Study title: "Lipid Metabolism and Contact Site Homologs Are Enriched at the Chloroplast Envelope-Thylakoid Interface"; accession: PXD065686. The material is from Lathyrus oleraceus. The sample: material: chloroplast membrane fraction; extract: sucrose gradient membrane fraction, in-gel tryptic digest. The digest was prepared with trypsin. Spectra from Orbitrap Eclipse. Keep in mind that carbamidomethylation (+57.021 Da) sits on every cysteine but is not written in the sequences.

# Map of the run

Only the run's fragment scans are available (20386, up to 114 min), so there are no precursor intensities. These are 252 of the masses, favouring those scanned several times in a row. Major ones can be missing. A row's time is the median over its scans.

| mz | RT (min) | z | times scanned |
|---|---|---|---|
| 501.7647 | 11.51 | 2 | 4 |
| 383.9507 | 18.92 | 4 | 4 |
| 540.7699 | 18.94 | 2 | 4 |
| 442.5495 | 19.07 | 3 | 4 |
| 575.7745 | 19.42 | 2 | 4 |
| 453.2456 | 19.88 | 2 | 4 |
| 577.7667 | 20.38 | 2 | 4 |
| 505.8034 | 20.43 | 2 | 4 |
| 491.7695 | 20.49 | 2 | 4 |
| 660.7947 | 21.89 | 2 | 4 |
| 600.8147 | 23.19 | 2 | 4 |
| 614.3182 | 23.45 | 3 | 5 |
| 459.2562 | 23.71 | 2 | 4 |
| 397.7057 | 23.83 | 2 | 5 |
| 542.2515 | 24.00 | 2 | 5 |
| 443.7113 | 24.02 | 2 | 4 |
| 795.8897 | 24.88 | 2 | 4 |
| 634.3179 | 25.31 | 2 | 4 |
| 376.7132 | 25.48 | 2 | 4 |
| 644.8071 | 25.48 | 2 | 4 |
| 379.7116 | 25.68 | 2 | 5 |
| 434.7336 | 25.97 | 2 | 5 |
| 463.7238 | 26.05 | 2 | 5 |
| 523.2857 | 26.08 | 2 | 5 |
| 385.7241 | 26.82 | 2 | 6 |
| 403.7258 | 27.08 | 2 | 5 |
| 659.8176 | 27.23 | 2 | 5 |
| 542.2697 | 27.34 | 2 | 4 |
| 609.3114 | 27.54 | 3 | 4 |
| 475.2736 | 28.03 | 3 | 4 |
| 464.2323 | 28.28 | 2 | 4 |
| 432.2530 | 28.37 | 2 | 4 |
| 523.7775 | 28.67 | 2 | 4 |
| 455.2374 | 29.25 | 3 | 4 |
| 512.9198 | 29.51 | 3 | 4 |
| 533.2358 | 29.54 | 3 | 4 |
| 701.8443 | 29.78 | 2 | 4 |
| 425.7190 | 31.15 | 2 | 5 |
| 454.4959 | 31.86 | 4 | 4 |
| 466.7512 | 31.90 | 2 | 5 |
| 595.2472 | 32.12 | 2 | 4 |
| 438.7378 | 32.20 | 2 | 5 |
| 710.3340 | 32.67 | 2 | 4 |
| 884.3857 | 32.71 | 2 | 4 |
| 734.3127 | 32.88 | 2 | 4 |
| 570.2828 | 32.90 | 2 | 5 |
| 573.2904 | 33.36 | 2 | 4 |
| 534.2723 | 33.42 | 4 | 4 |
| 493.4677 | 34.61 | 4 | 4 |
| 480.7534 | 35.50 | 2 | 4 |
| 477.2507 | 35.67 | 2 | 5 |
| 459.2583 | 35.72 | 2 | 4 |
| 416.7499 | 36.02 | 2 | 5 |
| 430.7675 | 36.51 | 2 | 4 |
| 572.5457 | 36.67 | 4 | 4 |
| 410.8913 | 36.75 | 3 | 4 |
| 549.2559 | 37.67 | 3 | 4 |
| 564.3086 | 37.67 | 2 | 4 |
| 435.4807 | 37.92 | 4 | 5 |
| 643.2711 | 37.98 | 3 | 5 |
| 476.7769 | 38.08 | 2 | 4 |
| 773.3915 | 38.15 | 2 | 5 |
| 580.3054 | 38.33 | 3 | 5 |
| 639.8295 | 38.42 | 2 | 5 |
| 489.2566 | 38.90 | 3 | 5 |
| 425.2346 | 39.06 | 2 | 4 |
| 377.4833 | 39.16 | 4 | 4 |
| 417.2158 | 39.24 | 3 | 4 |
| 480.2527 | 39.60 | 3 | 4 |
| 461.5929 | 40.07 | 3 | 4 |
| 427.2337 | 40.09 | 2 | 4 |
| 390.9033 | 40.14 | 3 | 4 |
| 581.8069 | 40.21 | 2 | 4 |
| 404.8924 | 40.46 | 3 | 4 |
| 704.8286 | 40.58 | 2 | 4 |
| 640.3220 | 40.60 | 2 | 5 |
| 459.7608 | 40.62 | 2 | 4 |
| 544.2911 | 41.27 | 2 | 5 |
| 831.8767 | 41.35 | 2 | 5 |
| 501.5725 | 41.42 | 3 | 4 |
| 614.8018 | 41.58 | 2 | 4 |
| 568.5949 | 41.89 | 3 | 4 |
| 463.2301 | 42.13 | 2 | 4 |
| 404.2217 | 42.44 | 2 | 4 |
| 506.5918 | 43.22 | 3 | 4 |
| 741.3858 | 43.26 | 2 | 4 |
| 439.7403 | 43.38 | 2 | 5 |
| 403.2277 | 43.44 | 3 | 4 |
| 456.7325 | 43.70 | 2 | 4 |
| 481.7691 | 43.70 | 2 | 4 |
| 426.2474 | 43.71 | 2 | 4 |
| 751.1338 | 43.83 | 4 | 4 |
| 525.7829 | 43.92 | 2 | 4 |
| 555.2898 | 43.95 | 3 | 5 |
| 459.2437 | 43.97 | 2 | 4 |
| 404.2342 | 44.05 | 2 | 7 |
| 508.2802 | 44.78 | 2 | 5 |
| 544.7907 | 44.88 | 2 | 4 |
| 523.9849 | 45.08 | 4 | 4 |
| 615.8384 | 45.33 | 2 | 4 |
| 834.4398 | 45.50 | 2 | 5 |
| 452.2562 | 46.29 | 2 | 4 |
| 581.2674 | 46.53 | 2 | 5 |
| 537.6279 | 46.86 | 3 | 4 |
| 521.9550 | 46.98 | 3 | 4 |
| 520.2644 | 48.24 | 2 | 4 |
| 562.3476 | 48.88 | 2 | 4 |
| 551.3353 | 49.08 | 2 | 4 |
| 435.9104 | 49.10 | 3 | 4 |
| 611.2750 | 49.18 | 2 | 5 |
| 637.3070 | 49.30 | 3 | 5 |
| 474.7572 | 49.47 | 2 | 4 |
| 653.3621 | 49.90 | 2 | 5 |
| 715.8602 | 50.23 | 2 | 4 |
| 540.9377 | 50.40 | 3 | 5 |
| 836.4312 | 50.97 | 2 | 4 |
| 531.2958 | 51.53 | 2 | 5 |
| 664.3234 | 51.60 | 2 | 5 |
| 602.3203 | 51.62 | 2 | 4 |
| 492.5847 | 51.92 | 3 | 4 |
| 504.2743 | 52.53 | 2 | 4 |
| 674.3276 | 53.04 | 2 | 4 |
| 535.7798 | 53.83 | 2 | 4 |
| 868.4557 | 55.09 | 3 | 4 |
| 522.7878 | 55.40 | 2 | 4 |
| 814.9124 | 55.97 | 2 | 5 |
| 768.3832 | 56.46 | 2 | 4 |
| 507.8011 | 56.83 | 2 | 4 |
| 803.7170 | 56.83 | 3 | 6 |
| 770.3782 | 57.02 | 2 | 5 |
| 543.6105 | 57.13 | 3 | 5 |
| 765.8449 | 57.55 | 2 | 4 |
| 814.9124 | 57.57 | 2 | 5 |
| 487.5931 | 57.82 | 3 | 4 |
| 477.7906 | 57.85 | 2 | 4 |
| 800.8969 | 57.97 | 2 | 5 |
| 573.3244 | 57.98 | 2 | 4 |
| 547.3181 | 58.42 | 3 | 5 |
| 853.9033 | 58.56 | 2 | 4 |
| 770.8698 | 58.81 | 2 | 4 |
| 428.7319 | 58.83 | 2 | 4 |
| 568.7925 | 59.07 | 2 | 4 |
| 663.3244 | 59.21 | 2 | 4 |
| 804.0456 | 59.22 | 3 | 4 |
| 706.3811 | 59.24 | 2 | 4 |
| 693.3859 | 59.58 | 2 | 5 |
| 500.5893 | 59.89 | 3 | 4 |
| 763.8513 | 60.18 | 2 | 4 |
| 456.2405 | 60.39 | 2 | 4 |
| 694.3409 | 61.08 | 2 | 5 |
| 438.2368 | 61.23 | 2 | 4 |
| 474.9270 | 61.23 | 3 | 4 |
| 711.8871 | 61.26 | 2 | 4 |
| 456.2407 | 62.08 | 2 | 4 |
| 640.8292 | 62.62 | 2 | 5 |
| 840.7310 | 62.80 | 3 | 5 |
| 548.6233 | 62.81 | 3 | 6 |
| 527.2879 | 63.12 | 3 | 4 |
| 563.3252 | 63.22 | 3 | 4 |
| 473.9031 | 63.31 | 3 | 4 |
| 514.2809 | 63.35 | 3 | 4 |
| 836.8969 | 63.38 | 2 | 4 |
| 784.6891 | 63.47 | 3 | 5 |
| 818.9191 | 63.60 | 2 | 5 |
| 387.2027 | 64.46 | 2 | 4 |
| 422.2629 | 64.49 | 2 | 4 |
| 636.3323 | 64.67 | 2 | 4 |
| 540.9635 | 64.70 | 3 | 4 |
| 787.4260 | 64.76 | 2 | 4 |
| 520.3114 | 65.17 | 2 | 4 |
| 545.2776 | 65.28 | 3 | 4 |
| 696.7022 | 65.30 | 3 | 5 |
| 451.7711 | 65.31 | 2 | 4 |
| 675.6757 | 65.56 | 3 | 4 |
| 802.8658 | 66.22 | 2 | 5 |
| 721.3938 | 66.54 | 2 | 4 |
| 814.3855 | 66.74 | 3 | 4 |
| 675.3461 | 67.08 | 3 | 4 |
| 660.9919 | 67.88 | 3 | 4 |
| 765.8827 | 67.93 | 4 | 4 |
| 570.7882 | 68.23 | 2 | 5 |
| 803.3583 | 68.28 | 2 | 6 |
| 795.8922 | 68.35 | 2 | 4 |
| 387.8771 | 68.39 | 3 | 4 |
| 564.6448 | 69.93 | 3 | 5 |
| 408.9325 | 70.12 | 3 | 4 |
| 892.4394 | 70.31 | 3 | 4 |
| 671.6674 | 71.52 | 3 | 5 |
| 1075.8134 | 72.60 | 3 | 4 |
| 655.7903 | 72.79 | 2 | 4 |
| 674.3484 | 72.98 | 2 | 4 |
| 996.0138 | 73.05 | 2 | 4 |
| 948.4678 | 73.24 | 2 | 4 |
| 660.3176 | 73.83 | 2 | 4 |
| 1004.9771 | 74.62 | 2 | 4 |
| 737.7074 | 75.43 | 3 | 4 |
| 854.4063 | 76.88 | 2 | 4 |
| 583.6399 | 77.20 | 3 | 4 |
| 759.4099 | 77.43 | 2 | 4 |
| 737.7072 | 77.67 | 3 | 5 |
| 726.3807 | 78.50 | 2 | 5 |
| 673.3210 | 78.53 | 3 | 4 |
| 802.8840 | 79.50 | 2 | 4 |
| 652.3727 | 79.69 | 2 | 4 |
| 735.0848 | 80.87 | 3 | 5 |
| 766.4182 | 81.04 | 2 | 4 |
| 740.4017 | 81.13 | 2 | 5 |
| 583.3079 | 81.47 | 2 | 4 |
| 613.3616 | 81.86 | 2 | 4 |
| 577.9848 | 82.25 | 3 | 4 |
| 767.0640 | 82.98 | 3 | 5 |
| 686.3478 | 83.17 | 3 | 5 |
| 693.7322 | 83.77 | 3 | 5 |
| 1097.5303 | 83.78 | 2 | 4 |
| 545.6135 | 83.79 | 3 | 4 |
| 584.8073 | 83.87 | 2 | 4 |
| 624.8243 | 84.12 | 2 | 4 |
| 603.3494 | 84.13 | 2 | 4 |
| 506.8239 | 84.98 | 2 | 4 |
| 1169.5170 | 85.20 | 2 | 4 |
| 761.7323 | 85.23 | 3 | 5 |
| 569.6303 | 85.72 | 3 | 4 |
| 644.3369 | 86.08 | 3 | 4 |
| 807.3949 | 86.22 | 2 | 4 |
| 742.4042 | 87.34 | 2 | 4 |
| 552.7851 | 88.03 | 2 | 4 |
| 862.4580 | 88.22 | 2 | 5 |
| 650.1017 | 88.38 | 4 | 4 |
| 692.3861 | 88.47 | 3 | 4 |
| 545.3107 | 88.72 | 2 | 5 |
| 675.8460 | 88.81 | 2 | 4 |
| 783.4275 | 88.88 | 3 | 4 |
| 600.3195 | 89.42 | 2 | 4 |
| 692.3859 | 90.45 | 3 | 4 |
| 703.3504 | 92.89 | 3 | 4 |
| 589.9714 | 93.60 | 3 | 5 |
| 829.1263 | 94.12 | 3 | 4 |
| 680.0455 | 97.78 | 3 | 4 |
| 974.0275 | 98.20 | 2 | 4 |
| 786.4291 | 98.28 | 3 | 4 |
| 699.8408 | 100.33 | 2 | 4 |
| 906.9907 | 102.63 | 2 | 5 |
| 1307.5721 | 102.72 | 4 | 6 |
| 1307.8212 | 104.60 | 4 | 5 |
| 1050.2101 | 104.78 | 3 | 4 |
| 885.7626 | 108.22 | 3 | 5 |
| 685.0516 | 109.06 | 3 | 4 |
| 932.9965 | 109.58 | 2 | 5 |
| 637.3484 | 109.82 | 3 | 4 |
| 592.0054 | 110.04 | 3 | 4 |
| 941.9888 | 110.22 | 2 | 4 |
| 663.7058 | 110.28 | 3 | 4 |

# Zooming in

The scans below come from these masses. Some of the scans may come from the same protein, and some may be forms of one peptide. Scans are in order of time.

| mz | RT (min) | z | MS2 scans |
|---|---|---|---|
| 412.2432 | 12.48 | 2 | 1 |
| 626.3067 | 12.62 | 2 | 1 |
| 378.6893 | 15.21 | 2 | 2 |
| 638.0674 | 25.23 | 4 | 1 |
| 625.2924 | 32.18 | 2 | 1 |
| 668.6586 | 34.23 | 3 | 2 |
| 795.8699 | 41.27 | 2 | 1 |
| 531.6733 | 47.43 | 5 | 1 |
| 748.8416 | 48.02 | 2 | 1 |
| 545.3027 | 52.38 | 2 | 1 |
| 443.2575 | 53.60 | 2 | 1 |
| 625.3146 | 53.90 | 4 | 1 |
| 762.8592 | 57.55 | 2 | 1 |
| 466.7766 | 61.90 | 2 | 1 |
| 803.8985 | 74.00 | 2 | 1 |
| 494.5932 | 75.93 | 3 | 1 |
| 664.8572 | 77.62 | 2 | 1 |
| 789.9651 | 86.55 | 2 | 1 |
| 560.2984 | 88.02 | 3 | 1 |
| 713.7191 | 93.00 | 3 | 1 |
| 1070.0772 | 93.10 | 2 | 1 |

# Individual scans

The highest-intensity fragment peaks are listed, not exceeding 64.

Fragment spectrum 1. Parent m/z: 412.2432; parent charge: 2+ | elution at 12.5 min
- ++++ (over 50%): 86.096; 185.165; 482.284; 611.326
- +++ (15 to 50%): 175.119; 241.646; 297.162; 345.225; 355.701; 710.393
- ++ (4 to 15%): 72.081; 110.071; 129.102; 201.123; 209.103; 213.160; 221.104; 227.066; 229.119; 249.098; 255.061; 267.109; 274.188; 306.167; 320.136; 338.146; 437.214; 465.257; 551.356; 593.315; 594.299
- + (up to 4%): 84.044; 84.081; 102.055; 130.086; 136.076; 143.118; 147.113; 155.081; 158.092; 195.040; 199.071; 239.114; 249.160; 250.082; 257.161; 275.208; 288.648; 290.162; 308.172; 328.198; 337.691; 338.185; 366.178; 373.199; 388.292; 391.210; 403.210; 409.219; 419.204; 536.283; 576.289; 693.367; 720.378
Top candidate: IVEHAVR (secure, 99%)
Annotated peaks: 175.119 y1, 274.188 y2, 345.225 y3, 482.284 y4, 241.646 y4(2+), 611.326 y5, 306.167 y5(2+), 710.393 y6, 355.701 y6(2+), 213.160 b2, 158.092 y1-NH3, 257.161 y2-NH3, 328.198 y3-NH3, 465.257 y4-NH3, 593.315 y5-H2O, 594.299 y5-NH3, 297.162 y5-H2O(2+), 693.367 y6-NH3, 185.165 a2, 201.123 int(VE-CO), 209.103 int(HA), 229.119 int(VE), 239.114 int(EH-CO), 249.098 int(EH-H2O), 267.109 int(EH), 308.172 int(HAV), 320.136 int(EHA-H2O), 338.146 int(EHA), 366.178 int(VEH), 437.214 int(VEHA), 72.081 immonium V, 84.044 immonium E-H2O, 86.096 immonium L/I, 102.055 immonium E, 110.071 immonium H

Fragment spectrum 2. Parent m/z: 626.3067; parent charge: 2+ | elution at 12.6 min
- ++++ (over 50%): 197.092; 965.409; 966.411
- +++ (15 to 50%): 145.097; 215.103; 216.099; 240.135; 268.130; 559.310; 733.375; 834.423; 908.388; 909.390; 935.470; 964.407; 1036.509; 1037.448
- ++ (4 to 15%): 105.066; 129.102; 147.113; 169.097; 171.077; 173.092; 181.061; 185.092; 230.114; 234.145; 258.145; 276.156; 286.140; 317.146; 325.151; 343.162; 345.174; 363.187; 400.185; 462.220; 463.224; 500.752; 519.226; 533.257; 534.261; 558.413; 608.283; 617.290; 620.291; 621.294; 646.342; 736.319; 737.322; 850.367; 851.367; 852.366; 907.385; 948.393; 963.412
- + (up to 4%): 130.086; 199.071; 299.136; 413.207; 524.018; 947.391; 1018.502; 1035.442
Top candidate: SQTTTSSPVESK (secure, 99%)
Annotated peaks: 147.113 y1, 234.145 y2, 363.187 y3, 559.310 y5, 646.342 y6, 733.375 y7, 834.423 y8, 935.470 y9, 1036.509 y10, 216.099 b2, 317.146 b3, 129.102 y1-H2O, 130.086 y1-NH3, 345.174 y3-H2O, 1018.502 y10-H2O, 199.071 b2-NH3, 299.136 b3-H2O, 400.185 b4-H2O, 413.207 int(SPVE)

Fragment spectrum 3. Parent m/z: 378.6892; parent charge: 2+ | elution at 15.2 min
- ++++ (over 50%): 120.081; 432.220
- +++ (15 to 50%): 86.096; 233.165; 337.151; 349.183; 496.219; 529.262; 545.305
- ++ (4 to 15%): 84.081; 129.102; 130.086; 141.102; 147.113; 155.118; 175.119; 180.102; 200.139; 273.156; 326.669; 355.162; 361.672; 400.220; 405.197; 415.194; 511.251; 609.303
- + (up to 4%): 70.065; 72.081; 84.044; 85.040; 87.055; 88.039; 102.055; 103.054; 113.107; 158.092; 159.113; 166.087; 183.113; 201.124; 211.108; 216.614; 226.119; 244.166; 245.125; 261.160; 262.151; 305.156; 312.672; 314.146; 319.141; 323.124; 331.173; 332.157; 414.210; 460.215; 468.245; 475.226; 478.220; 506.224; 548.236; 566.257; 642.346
Top candidate: unassigned

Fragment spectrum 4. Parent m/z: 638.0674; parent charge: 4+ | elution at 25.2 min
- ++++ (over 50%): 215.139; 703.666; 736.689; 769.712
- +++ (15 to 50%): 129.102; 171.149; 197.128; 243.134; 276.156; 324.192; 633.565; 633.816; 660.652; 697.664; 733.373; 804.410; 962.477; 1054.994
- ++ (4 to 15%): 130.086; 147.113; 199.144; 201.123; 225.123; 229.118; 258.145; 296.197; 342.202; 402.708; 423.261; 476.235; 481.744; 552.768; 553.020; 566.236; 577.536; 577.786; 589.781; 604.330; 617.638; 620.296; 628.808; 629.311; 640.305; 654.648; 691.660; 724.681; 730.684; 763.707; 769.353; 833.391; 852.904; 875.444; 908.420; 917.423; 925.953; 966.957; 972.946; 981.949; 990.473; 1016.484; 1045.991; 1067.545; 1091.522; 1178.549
Top candidate: no peptide assigned

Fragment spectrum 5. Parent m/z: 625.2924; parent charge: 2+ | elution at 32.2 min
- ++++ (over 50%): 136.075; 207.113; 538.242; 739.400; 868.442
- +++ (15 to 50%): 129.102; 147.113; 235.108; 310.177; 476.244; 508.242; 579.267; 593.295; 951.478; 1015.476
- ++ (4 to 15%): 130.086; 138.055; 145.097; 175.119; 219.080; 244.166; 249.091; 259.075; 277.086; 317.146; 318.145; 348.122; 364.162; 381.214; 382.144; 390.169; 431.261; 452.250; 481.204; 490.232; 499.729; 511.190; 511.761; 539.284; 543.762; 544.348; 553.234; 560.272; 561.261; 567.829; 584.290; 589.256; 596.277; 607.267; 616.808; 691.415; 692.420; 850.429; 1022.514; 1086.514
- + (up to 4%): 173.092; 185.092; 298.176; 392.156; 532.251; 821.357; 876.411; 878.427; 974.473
Top candidate: YAM[+15.9949]ELSSAAYK (secure, 99%)
Annotated peaks: 147.113 y1, 310.177 y2, 381.214 y3, 452.250 y4, 539.284 y5, 739.400 y7, 868.442 y8, 1015.476 y9, 508.242 y9(2+), 1086.514 y10, 543.762 y10(2+), 235.108 b2, 382.144 b3, 511.190 b4, 129.102 y1-H2O, 130.086 y1-NH3, 850.429 y8-H2O, 951.478 y9-CH4SO, 476.244 y9-CH4SO(2+), 499.729 y9-NH3(2+), 1022.514 y10-CH4SO, 511.761 y10-CH4SO(2+), 318.145 b3-CH4SO, 560.272 b5-CH4SO, 876.411 b9-CH4SO, 207.113 a2, 593.295 parent-CH4SO(2+), 219.080 int(AM[+15.9949]), 249.091 int(M[+15.9949]E-CO), 259.075 int(M[+15.9949]E-H2O), 277.086 int(M[+15.9949]E), 317.146 int(SSAA), 348.122 int(AM[+15.9949]E), 390.169 int(M[+15.9949]EL), 136.075 immonium Y

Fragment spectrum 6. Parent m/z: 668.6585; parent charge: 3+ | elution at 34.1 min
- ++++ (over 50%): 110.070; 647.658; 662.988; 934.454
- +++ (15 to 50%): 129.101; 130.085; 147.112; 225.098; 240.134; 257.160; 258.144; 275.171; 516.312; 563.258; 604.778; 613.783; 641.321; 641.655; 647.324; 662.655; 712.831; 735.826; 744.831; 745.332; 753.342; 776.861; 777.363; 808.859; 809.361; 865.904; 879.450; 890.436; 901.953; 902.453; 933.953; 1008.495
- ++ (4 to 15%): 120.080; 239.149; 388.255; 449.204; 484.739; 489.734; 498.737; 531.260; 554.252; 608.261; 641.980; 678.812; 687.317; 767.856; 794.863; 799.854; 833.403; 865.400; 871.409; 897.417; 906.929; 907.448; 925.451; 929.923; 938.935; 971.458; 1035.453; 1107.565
Top candidate: HSGRPGGM[+15.9949]TVETFDQLQK (secure, 99%)
Annotated peaks: 147.112 y1, 275.171 y2, 388.255 y3, 516.312 y4, 879.450 y7, 1008.495 y8, 1107.565 y9, 890.436 y16(2+), 933.953 y17(2+), 225.098 b2, 449.204 b9(2+), 498.737 b10(2+), 563.258 b11(2+), 613.783 b12(2+), 687.317 b13(2+), 744.831 b14(2+), 808.859 b15(2+), 865.400 b16(2+), 129.101 y1-H2O, 130.085 y1-NH3, 257.160 y2-H2O, 258.144 y2-NH3, 901.953 y17-CH4SO(2+), 833.403 b9-CH4SO, 489.734 b10-H2O(2+), 554.252 b11-H2O(2+), 604.778 b12-H2O(2+), 735.826 b14-H2O(2+), 799.854 b15-H2O(2+), 647.324 parent-CH4SO(3+), 662.655 parent-H2O(3+), 662.988 parent-NH3(3+), 110.070 immonium H, 120.080 immonium F, 647.658 parent-CH4SO(3+) M+1, 745.332 b14(2+) M+1, 809.361 b15(2+) M+1, 865.904 b16(2+) M+1, 902.453 y17-CH4SO(2+) M+1, 934.454 y17(2+) M+1

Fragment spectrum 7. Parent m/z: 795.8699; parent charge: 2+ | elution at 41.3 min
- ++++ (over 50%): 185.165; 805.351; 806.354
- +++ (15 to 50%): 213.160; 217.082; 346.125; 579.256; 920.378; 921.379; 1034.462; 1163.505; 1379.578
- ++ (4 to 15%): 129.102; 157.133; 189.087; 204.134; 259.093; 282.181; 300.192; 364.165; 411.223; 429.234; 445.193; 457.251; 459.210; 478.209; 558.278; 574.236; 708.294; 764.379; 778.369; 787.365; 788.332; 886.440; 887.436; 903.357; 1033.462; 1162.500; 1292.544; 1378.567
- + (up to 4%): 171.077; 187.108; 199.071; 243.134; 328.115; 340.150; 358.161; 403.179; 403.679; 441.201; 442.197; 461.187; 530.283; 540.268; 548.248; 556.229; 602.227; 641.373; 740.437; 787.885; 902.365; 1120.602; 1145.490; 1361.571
Top candidate: LVSEEIDPETNCGK (secure, 99%)
Annotated peaks: 204.134 y2, 364.165 y3, 478.209 y4, 579.256 y5, 708.294 y6, 805.351 y7, 403.179 y7(2+), 920.378 y8, 1033.462 y9, 1162.500 y10, 1378.567 y12, 213.160 b2, 300.192 b3, 429.234 b4, 558.278 b5, 129.102 y1-H2O, 187.108 y2-NH3, 788.332 y7-NH3, 902.365 y8-H2O, 903.357 y8-NH3, 282.181 b3-H2O, 411.223 b4-H2O, 540.268 b5-H2O, 185.165 a2, 530.283 a5, 189.087 int(SE-CO), 199.071 int(SE-H2O), 217.082 int(SE), 243.134 int(EI), 259.093 int(EE), 328.115 int(SEE-H2O), 340.150 int(EID-H2O), 346.125 int(SEE), 358.161 int(EID), 445.193 int(VSEE), 459.210 int(SEEI), 602.227 int(PETNC), 806.354 y7 M+1, 921.379 y8 M+1

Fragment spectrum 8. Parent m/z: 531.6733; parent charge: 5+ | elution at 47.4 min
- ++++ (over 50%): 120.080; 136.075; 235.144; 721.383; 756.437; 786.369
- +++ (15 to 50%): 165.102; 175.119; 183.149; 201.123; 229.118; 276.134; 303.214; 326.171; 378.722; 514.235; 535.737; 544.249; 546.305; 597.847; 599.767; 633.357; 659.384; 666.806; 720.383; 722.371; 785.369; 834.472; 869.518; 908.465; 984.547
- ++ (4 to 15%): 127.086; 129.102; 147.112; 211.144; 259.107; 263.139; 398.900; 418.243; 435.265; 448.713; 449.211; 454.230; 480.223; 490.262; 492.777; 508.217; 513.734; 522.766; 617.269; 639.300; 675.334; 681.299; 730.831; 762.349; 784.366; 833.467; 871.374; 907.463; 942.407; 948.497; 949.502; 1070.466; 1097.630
Top candidate: VYSGPEHPHEAQQPIDLPLQDKR (secure, 99%)
Annotated peaks: 175.119 y1, 303.214 y2, 418.243 y3, 546.305 y4, 659.384 y5, 756.437 y6, 378.722 y6(2+), 869.518 y7, 435.265 y7(2+), 984.547 y8, 492.777 y8(2+), 1097.630 y9, 597.847 y10(2+), 398.900 y10(3+), 263.139 b2, 666.806 b12(2+), 730.831 b13(2+), 235.144 a2, 326.171 int(PID), 454.230 int(QPID), 136.075 immonium Y

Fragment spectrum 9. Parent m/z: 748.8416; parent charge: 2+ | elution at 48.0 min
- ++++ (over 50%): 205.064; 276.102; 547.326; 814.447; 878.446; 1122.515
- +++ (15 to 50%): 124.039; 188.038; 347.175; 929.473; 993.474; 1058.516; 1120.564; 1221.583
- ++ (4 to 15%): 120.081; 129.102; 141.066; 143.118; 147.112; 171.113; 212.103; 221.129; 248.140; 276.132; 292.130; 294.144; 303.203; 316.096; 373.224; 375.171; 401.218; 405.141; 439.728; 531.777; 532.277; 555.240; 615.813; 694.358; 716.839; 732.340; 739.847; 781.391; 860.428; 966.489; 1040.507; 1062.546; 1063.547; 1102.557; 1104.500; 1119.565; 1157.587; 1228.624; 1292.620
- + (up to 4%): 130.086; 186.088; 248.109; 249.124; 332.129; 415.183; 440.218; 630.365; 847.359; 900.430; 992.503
Top candidate: GM[+15.9949]AVEDPSM[+15.9949]PFGVK (secure, 99%)
Annotated peaks: 147.112 y1, 303.203 y3, 547.326 y5, 694.358 y6, 781.391 y7, 878.446 y8, 439.728 y8(2+), 993.474 y9, 1122.515 y10, 1221.583 y11, 1292.620 y12, 205.064 b2, 276.102 b3, 375.171 b4, 129.102 y1-H2O, 130.086 y1-NH3, 630.365 y6-CH4SO, 814.447 y8-CH4SO, 860.428 y8-H2O, 929.473 y9-CH4SO, 1058.516 y10-CH4SO, 1104.500 y10-H2O, 1157.587 y11-CH4SO, 1228.624 y12-CH4SO, 141.066 b2-CH4SO, 212.103 b3-CH4SO, 440.218 b5-CH4SO, 555.240 b6-CH4SO, 248.109 a3, 347.175 a4, 716.839 parent-CH4SO(2+), 143.118 int(AV-CO), 171.113 int(AV), 332.129 int(PSM[+15.9949]), 401.218 int(PFGV), 415.183 int(AVED), 120.081 immonium F

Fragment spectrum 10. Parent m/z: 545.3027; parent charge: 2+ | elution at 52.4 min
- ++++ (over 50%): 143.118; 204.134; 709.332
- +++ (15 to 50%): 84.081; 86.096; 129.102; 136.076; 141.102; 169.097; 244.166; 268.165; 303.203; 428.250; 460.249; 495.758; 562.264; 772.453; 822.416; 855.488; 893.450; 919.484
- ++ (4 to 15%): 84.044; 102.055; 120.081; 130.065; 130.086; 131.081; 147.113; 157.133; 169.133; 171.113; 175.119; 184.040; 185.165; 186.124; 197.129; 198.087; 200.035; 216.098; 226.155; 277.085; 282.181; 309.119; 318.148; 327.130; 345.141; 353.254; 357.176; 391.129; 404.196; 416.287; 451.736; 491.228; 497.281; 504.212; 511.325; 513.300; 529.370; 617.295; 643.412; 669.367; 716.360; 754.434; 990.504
Top candidate: GIM[+15.9949]ENLLVGK (secure, 99%)
Annotated peaks: 147.113 y1, 204.134 y2, 303.203 y3, 416.287 y4, 529.370 y5, 643.412 y6, 772.453 y7, 919.484 y8, 460.249 y8(2+), 171.113 b2, 318.148 b3, 129.102 y1-H2O, 130.086 y1-NH3, 186.124 y2-H2O, 855.488 y8-CH4SO, 428.250 y8-CH4SO(2+), 451.736 y8-NH3(2+), 143.118 a2, 513.300 parent-CH4SO(2+), 357.176 int(ENL), 391.129 int(M[+15.9949]EN), 504.212 int(IM[+15.9949]EN), 84.044 immonium E-H2O, 84.081 immonium K-NH3, 86.096 immonium L/I, 102.055 immonium E
Likely interfering peptide: VPAIFASCPK (2+), giving 197.129 b2, 244.166 y2, 268.165 b3, 404.196 y3, 491.228 y4, 562.264 y5, 709.332 y6, 822.416 y7, 893.450 y8, 990.504 y9

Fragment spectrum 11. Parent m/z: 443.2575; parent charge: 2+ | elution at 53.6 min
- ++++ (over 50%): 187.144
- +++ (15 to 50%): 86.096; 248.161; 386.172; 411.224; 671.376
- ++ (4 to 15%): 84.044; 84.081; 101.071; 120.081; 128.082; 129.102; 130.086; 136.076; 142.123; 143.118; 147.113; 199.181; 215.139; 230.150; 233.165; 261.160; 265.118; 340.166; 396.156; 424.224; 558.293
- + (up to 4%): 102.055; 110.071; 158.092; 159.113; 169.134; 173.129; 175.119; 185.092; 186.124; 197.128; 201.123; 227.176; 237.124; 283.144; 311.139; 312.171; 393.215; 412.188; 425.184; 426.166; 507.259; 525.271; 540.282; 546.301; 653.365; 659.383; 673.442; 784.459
Top candidate: TILFYTK (secure, 99%)
Annotated peaks: 147.113 y1, 248.161 y2, 411.224 y3, 558.293 y4, 671.376 y5, 784.459 y6, 215.139 b2, 129.102 y1-H2O, 130.086 y1-NH3, 230.150 y2-H2O, 393.215 y3-H2O, 540.282 y4-H2O, 653.365 y5-H2O, 197.128 b2-H2O, 187.144 a2, 199.181 int(IL-CO), 227.176 int(IL), 233.165 int(LF-CO), 237.124 int(YT-CO), 261.160 int(LF), 265.118 int(YT), 283.144 int(FY-CO), 311.139 int(FY), 412.188 int(FYT), 424.224 int(LFY), 525.271 int(LFYT), 84.081 immonium K-NH3, 86.096 immonium L/I, 120.081 immonium F, 136.076 immonium Y

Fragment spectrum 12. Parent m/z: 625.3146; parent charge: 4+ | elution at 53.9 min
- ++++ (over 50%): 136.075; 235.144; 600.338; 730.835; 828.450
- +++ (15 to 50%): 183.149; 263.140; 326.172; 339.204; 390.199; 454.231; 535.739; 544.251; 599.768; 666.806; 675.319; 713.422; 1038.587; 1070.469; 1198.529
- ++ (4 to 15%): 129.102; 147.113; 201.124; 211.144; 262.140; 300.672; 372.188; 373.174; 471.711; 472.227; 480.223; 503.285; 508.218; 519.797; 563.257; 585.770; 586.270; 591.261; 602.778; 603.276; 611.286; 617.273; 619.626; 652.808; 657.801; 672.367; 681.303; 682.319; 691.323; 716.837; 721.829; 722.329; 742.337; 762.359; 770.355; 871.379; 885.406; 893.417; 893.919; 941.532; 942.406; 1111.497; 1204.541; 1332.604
Relative to scan 8, this peptide measures about 156.10 Da lighter. The peaks in common include that scan's b2, b12(2+) and b13(2+). Moved by the same mass: that scan's y2 to 147.113 (y1 here), y3 to 262.140 (y2 here), y4 to 390.199 (y3 here), y5 to 503.285 (y4 here), y6 to 600.338 (y5 here).
Top candidate: VYSGPEHPHEAQQPIDLPLQDK (secure, 99%)
Annotated peaks: 147.113 y1, 262.140 y2, 390.199 y3, 503.285 y4, 600.338 y5, 300.672 y5(2+), 713.422 y6, 828.450 y7, 941.532 y8, 1038.587 y9, 519.797 y9(2+), 263.140 b2, 770.355 b7, 1204.541 b11, 602.778 b11(2+), 1332.604 b12, 666.806 b12(2+), 730.835 b13(2+), 893.417 b16(2+), 129.102 y1-H2O, 372.188 y3-H2O, 373.174 y3-NH3, 657.801 b12-H2O(2+), 721.829 b13-H2O(2+), 235.144 a2, 183.149 int(PI-CO), 211.144 int(PI), 326.172 int(PID), 339.204 int(QPI), 454.231 int(QPID), 563.257 int(PHEAQ), 691.323 int(PHEAQQ), 136.075 immonium Y, 603.276 b11(2+) M+1, 722.329 b13-H2O(2+) M+1, 893.919 b16(2+) M+1

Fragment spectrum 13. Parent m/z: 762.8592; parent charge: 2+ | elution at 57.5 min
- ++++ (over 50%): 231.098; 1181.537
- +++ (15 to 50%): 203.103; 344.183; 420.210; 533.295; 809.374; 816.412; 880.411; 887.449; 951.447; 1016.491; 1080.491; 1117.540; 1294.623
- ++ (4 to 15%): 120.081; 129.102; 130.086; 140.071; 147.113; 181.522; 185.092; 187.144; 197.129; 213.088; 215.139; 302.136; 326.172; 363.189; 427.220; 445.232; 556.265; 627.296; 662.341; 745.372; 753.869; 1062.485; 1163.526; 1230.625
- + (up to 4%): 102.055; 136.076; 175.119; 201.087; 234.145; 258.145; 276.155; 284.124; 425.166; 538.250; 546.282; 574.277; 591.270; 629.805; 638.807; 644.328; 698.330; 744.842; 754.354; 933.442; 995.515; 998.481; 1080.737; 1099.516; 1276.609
Top candidate: TEITEAAM[+15.9949]ELGSEK (secure, 99%)
Annotated peaks: 147.113 y1, 276.155 y2, 363.189 y3, 420.210 y4, 533.295 y5, 662.341 y6, 809.374 y7, 880.411 y8, 951.447 y9, 1080.491 y10, 1181.537 y11, 591.270 y11(2+), 1294.623 y12, 231.098 b2, 344.183 b3, 445.232 b4, 574.277 b5, 129.102 y1-H2O, 130.086 y1-NH3, 258.145 y2-H2O, 644.328 y6-H2O, 745.372 y7-CH4SO, 816.412 y8-CH4SO, 887.449 y9-CH4SO, 933.442 y9-H2O, 1016.491 y10-CH4SO, 1062.485 y10-H2O, 1117.540 y11-CH4SO, 1163.526 y11-H2O, 1230.625 y12-CH4SO, 1276.609 y12-H2O, 638.807 y12-H2O(2+), 213.088 b2-H2O, 326.172 b3-H2O, 427.220 b4-H2O, 556.265 b5-H2O, 627.296 b6-H2O, 203.103 a2, 546.282 a5, 754.354 parent-NH3(2+), 187.144 int(IT-CO), 197.129 int(IT-H2O), 201.087 int(EA), 215.139 int(IT), 284.124 int(TEA-H2O), 302.136 int(TEA), 102.055 immonium E

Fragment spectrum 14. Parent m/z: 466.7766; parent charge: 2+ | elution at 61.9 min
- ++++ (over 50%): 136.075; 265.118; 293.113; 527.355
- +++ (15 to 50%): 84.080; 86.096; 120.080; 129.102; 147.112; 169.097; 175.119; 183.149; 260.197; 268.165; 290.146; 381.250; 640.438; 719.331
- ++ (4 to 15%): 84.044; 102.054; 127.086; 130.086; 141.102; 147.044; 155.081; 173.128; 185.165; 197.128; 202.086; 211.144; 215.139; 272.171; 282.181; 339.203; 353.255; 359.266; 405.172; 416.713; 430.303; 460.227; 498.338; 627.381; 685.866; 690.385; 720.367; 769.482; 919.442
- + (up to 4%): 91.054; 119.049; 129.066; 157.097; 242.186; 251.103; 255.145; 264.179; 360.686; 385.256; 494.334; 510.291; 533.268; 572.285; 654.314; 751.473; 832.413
Top candidate: YEIPAVIK (secure, 99%)
Annotated peaks: 147.112 y1, 260.197 y2, 359.266 y3, 430.303 y4, 527.355 y5, 264.179 y5(2+), 640.438 y6, 769.482 y7, 293.113 b2, 129.102 y1-H2O, 130.086 y1-NH3, 242.186 y2-H2O, 751.473 y7-H2O, 265.118 a2, 141.102 int(PA-CO), 169.097 int(PA), 183.149 int(IP-CO), 211.144 int(IP), 268.165 int(PAV), 282.181 int(IPA), 381.250 int(IPAV), 84.044 immonium E-H2O, 84.080 immonium K-NH3, 86.096 immonium L/I, 102.054 immonium E, 136.075 immonium Y
Likely interfering peptide: VGPLKPLQISLGEKDDR (4+), giving 157.097 b2, 175.119 y1, 290.146 y2, 405.172 y3, 533.268 y4, 719.331 y6, 832.413 y7, 919.442 y8

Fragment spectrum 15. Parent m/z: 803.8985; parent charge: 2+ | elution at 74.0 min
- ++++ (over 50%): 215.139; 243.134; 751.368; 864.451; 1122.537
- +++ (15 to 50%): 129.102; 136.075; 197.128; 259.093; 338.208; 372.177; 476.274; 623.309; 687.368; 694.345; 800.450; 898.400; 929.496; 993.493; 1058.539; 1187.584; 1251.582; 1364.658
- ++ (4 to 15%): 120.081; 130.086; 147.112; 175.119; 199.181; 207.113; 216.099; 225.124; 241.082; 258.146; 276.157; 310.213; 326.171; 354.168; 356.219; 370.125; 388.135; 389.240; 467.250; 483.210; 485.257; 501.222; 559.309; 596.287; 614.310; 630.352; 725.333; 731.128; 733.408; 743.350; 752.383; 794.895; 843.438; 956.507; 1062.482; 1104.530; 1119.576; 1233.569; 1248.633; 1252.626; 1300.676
Top candidate: ELLEEELGAM[+15.9949]SLEK (secure, 99%)
Annotated peaks: 147.112 y1, 276.157 y2, 389.240 y3, 476.274 y4, 623.309 y5, 694.345 y6, 751.368 y7, 864.451 y8, 993.493 y9, 1122.537 y10, 1251.582 y11, 1364.658 y12, 243.134 b2, 356.219 b3, 485.257 b4, 614.310 b5, 743.350 b6, 129.102 y1-H2O, 130.086 y1-NH3, 258.146 y2-H2O, 559.309 y5-CH4SO, 687.368 y7-CH4SO, 800.450 y8-CH4SO, 929.496 y9-CH4SO, 1058.539 y10-CH4SO, 1104.530 y10-H2O, 1187.584 y11-CH4SO, 1233.569 y11-H2O, 225.124 b2-H2O, 338.208 b3-H2O, 467.250 b4-H2O, 725.333 b6-H2O, 215.139 a2, 794.895 parent-H2O(2+), 241.082 int(EE-H2O), 259.093 int(EE), 354.168 int(LEE-H2O), 370.125 int(EEE-H2O), 372.177 int(LEE), 388.135 int(EEE), 501.222 int(LEEE)

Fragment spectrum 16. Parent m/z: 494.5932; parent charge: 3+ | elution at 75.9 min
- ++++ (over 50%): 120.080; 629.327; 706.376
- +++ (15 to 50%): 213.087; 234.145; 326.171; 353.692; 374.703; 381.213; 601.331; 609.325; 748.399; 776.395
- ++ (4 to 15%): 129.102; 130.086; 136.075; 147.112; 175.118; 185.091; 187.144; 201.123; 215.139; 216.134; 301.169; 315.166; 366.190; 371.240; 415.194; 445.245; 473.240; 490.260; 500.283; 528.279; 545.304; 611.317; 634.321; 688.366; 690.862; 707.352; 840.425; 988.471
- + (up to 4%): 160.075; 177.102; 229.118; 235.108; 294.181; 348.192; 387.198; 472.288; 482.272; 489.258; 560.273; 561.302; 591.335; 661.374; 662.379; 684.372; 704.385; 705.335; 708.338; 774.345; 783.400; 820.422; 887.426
Top candidate: TLREEFPDLFSK (secure, 99%)
Annotated peaks: 147.112 y1, 234.145 y2, 381.213 y3, 609.325 y5, 706.376 y6, 353.692 y6(2+), 634.321 y10(2+), 690.862 y11(2+), 215.139 b2, 371.240 b3, 500.283 b4, 629.327 b5, 315.166 b5(2+), 776.395 b6, 988.471 b8, 129.102 y1-H2O, 130.086 y1-NH3, 216.134 y2-H2O, 688.366 y6-H2O, 482.272 b4-H2O, 611.317 b5-H2O, 187.144 a2, 472.288 a4, 601.331 a5, 748.399 a6, 185.091 int(PD-CO), 201.123 int(DL-CO), 213.087 int(PD), 229.118 int(DL), 235.108 int(FS), 326.171 int(PDL), 348.192 int(LFS), 415.194 int(REE), 473.240 int(FPDL), 528.279 int(LREE), 560.273 int(PDLFS), 120.080 immonium F

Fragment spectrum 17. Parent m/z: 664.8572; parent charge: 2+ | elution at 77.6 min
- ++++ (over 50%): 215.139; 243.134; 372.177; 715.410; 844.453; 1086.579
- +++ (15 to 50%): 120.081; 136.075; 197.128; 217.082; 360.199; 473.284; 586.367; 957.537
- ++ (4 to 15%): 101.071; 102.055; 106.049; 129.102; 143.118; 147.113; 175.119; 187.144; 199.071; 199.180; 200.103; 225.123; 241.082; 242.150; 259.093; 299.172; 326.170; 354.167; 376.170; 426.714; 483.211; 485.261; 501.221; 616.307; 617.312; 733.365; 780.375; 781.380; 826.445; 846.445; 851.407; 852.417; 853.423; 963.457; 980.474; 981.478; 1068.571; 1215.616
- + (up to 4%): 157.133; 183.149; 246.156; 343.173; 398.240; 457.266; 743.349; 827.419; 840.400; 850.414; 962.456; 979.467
Top candidate: LEEIEEIINAR (secure, 99%)
Annotated peaks: 175.119 y1, 246.156 y2, 360.199 y3, 473.284 y4, 586.367 y5, 715.410 y6, 844.453 y7, 957.537 y8, 1086.579 y9, 1215.616 y10, 243.134 b2, 372.177 b3, 485.261 b4, 743.349 b6, 343.173 y3-NH3, 826.445 y7-H2O, 827.419 y7-NH3, 1068.571 y9-H2O, 225.123 b2-H2O, 354.167 b3-H2O, 215.139 a2, 457.266 a4, 241.082 int(EE-H2O), 259.093 int(EE), 299.172 int(INA), 501.221 int(EEIE), 102.055 immonium E

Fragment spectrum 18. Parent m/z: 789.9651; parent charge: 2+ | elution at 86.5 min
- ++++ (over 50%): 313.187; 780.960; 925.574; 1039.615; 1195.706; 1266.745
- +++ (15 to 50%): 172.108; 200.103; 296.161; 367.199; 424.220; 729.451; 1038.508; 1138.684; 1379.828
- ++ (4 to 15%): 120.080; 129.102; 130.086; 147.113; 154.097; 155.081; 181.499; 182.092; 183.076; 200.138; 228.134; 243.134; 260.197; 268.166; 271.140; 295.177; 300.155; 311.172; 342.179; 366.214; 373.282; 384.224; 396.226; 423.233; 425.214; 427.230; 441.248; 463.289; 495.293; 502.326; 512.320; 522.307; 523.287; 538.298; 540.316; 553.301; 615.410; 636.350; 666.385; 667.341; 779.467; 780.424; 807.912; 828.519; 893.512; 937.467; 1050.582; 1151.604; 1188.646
Top candidate: QALAGVNPVNIELLK (secure, 99%)
Annotated peaks: 147.113 y1, 260.197 y2, 373.282 y3, 502.326 y4, 615.410 y5, 729.451 y6, 828.519 y7, 925.574 y8, 463.289 y8(2+), 1039.615 y9, 1138.684 y10, 1195.706 y11, 1266.745 y12, 1379.828 y13, 200.103 b2, 313.187 b3, 384.224 b4, 441.248 b5, 540.316 b6, 129.102 y1-H2O, 130.086 y1-NH3, 182.092 b2-H2O, 183.076 b2-NH3, 295.177 b3-H2O, 296.161 b3-NH3, 366.214 b4-H2O, 367.199 b4-NH3, 423.233 b5-H2O, 424.220 b5-NH3, 522.307 b6-H2O, 523.287 b6-NH3, 636.350 b7-H2O, 1188.646 b12-H2O, 172.108 a2, 512.320 a6, 780.960 parent-H2O(2+), 200.138 int(NI-CO), 228.134 int(NI), 243.134 int(IE), 271.140 int(GVN), 311.172 int(VNP), 342.179 int(AGVN), 425.214 int(NPVN), 553.301 int(PVNIE), 666.385 int(PVNIEL)

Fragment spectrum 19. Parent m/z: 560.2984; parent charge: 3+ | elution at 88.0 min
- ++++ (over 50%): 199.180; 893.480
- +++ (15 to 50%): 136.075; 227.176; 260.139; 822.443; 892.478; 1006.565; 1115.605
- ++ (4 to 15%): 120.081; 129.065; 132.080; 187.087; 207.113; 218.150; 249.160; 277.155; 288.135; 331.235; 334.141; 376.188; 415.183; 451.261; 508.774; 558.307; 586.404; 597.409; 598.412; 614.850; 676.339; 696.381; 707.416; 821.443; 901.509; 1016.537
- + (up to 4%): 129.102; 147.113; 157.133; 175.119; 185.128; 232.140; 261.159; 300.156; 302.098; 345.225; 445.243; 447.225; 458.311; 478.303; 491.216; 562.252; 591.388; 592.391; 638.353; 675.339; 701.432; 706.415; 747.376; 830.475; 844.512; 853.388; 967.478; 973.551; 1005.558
Top candidate: TWYIVDAEDKILGR (secure, 99%)
Annotated peaks: 175.119 y1, 232.140 y2, 345.225 y3, 458.311 y4, 586.404 y5, 701.432 y6, 830.475 y7, 901.509 y8, 451.261 y8(2+), 1016.537 y9, 508.774 y9(2+), 1115.605 y10, 558.307 y10(2+), 614.850 y11(2+), 696.381 y12(2+), 288.135 b2, 260.139 a2, 415.183 int(VDAE), 136.075 immonium Y
Likely interfering peptide: LLADDLFLAK (2+), giving 147.113 y1, 218.150 y2, 227.176 b2, 331.235 y3, 478.303 y4, 591.388 y5, 706.415 y6, 821.443 y7, 892.478 y8, 1005.558 y9

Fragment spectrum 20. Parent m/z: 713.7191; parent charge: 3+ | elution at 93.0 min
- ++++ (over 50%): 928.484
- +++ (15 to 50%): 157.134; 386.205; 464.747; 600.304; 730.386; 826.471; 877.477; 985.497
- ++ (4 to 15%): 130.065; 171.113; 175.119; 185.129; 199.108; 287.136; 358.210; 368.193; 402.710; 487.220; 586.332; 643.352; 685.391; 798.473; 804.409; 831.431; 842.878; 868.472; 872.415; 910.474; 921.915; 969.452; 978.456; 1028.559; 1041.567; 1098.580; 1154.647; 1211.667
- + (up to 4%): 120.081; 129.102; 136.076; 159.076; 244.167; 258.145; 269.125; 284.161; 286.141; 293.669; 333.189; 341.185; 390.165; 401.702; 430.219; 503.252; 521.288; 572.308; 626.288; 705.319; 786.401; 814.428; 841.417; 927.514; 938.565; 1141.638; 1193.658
Top candidate: TGAGVPPYELLLPTSGPGVTGR (secure, 99%)
Annotated peaks: 175.119 y1, 333.189 y3, 586.332 y6, 293.669 y6(2+), 643.352 y7, 730.386 y8, 831.431 y9, 928.484 y10, 464.747 y10(2+), 1041.567 y11, 521.288 y11(2+), 1154.647 y12, 877.477 y17(2+), 159.076 b2, 287.136 b4, 386.205 b5, 872.415 b9, 985.497 b10, 1098.580 b11, 1211.667 b12, 910.474 y10-H2O, 868.472 y17-H2O(2+), 269.125 b4-H2O, 368.193 b5-H2O, 1193.658 b12-H2O, 358.210 a5, 171.113 int(PT-CO), 199.108 int(PT), 258.145 int(GVT), 286.141 int(PTS), 390.165 int(PYE), 487.220 int(PPYE), 503.252 int(PYEL), 600.304 int(PPYEL), 136.076 immonium Y

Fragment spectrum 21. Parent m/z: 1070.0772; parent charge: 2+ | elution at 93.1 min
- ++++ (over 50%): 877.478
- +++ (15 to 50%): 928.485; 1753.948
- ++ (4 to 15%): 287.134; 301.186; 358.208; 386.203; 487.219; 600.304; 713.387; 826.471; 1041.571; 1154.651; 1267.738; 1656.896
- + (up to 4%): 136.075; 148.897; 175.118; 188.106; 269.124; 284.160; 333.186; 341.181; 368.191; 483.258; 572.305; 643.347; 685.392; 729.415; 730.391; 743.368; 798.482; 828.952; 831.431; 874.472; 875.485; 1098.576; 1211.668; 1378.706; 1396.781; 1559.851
Same neutral mass as scan 20, at another charge and at about the same time. The peaks in common include scan 20's y3, y7, y8, y9, y10, y11, y12 and y17(2+).
Top candidate: TGAGVPPYELLLPTSGPGVTGR (secure, 99%)
Annotated peaks: 175.118 y1, 333.186 y3, 643.347 y7, 730.391 y8, 831.431 y9, 928.485 y10, 1041.571 y11, 1154.651 y12, 1267.738 y13, 1396.781 y14, 1559.851 y15, 1656.896 y16, 828.952 y16(2+), 1753.948 y17, 877.478 y17(2+), 287.134 b4, 386.203 b5, 483.258 b6, 743.368 b8, 1098.576 b11, 1211.668 b12, 269.124 b4-H2O, 368.191 b5-H2O, 358.208 a5, 487.219 int(PPYE), 600.304 int(PPYEL), 713.387 int(PPYELL), 729.415 int(PYELLL), 136.075 immonium Y

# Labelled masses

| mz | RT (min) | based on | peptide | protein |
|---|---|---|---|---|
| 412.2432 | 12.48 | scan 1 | IVEHAVR | Large ribosomal subunit protein uL13c (A0A9D4XGX6) |
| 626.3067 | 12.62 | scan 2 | SQTTTSSPVESK | Lipoxygenase (A0A9D4VJQ2) |
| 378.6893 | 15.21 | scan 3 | unassigned | - |
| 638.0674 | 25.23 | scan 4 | unassigned | - |
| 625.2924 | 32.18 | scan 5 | YAM[+15.9949]ELSSAAYK | Lipoxygenase (A0A9D4VJQ2) |
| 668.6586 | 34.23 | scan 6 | HSGRPGGM[+15.9949]TVETFDQLQK | Large ribosomal subunit protein uL13c (A0A9D4XGX6) |
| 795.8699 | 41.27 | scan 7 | LVSEEIDPETNCGK | Lipoxygenase (A0A9D4VJQ2) |
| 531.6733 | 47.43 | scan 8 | VYSGPEHPHEAQQPIDLPLQDKR | Large ribosomal subunit protein uL13c (A0A9D4XGX6) |
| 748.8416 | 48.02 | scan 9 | GM[+15.9949]AVEDPSM[+15.9949]PFGVK | Lipoxygenase (A0A9D4VJQ2) |
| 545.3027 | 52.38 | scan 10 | GIM[+15.9949]ENLLVGK | Lipoxygenase (A0A9D4VJQ2) |
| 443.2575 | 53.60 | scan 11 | TILFYTK | Lipoxygenase (A0A9D4VJQ2) |
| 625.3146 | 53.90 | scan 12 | VYSGPEHPHEAQQPIDLPLQDK | Large ribosomal subunit protein uL13c (A0A9D4XGX6) |
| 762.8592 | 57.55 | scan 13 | TEITEAAM[+15.9949]ELGSEK | Nucleoid-associated protein (A0A9D4YK97) |
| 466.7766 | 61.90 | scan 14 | YEIPAVIK | Lipoxygenase (A0A9D4VJQ2) |
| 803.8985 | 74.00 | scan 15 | ELLEEELGAM[+15.9949]SLEK | Lipoxygenase (A0A9D4VJQ2) |
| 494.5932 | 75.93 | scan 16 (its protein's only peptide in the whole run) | TLREEFPDLFSK | Uncharacterized protein (A0A9D4XNM3) (rests on one peptide) |
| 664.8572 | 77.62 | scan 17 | LEEIEEIINAR | Lipoxygenase (A0A9D4VJQ2) |
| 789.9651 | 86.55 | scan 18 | QALAGVNPVNIELLK | Lipoxygenase (A0A9D4VJQ2) |
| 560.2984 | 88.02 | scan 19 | TWYIVDAEDKILGR | Large ribosomal subunit protein uL13c (A0A9D4XGX6) |
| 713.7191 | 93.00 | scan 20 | TGAGVPPYELLLPTSGPGVTGR | Lipoxygenase (A0A9D4VJQ2) |
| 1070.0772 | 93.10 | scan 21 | TGAGVPPYELLLPTSGPGVTGR | Lipoxygenase (A0A9D4VJQ2) |

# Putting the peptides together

- Scans 1, 6, 8, 12 and 19: 5 peptides of Large ribosomal subunit protein uL13c (KIW84_044098, A0A9D4XGX6). These scans cover residues 105-118, 168-185, 191-197 and 215-237 of its 242 residues.
- Scans 2, 5, 7, 9, 10, 11, 14, 15, 17, 18, 20 and 21: 11 peptides of Lipoxygenase (KIW84_071989, A0A9D4VJQ2). These scans cover residues 65-76, 133-146, 395-404, 419-426, 441-455, 478-491, 527-533, 654-664, 682-695, 884-894 and 904-925 of its 933 residues.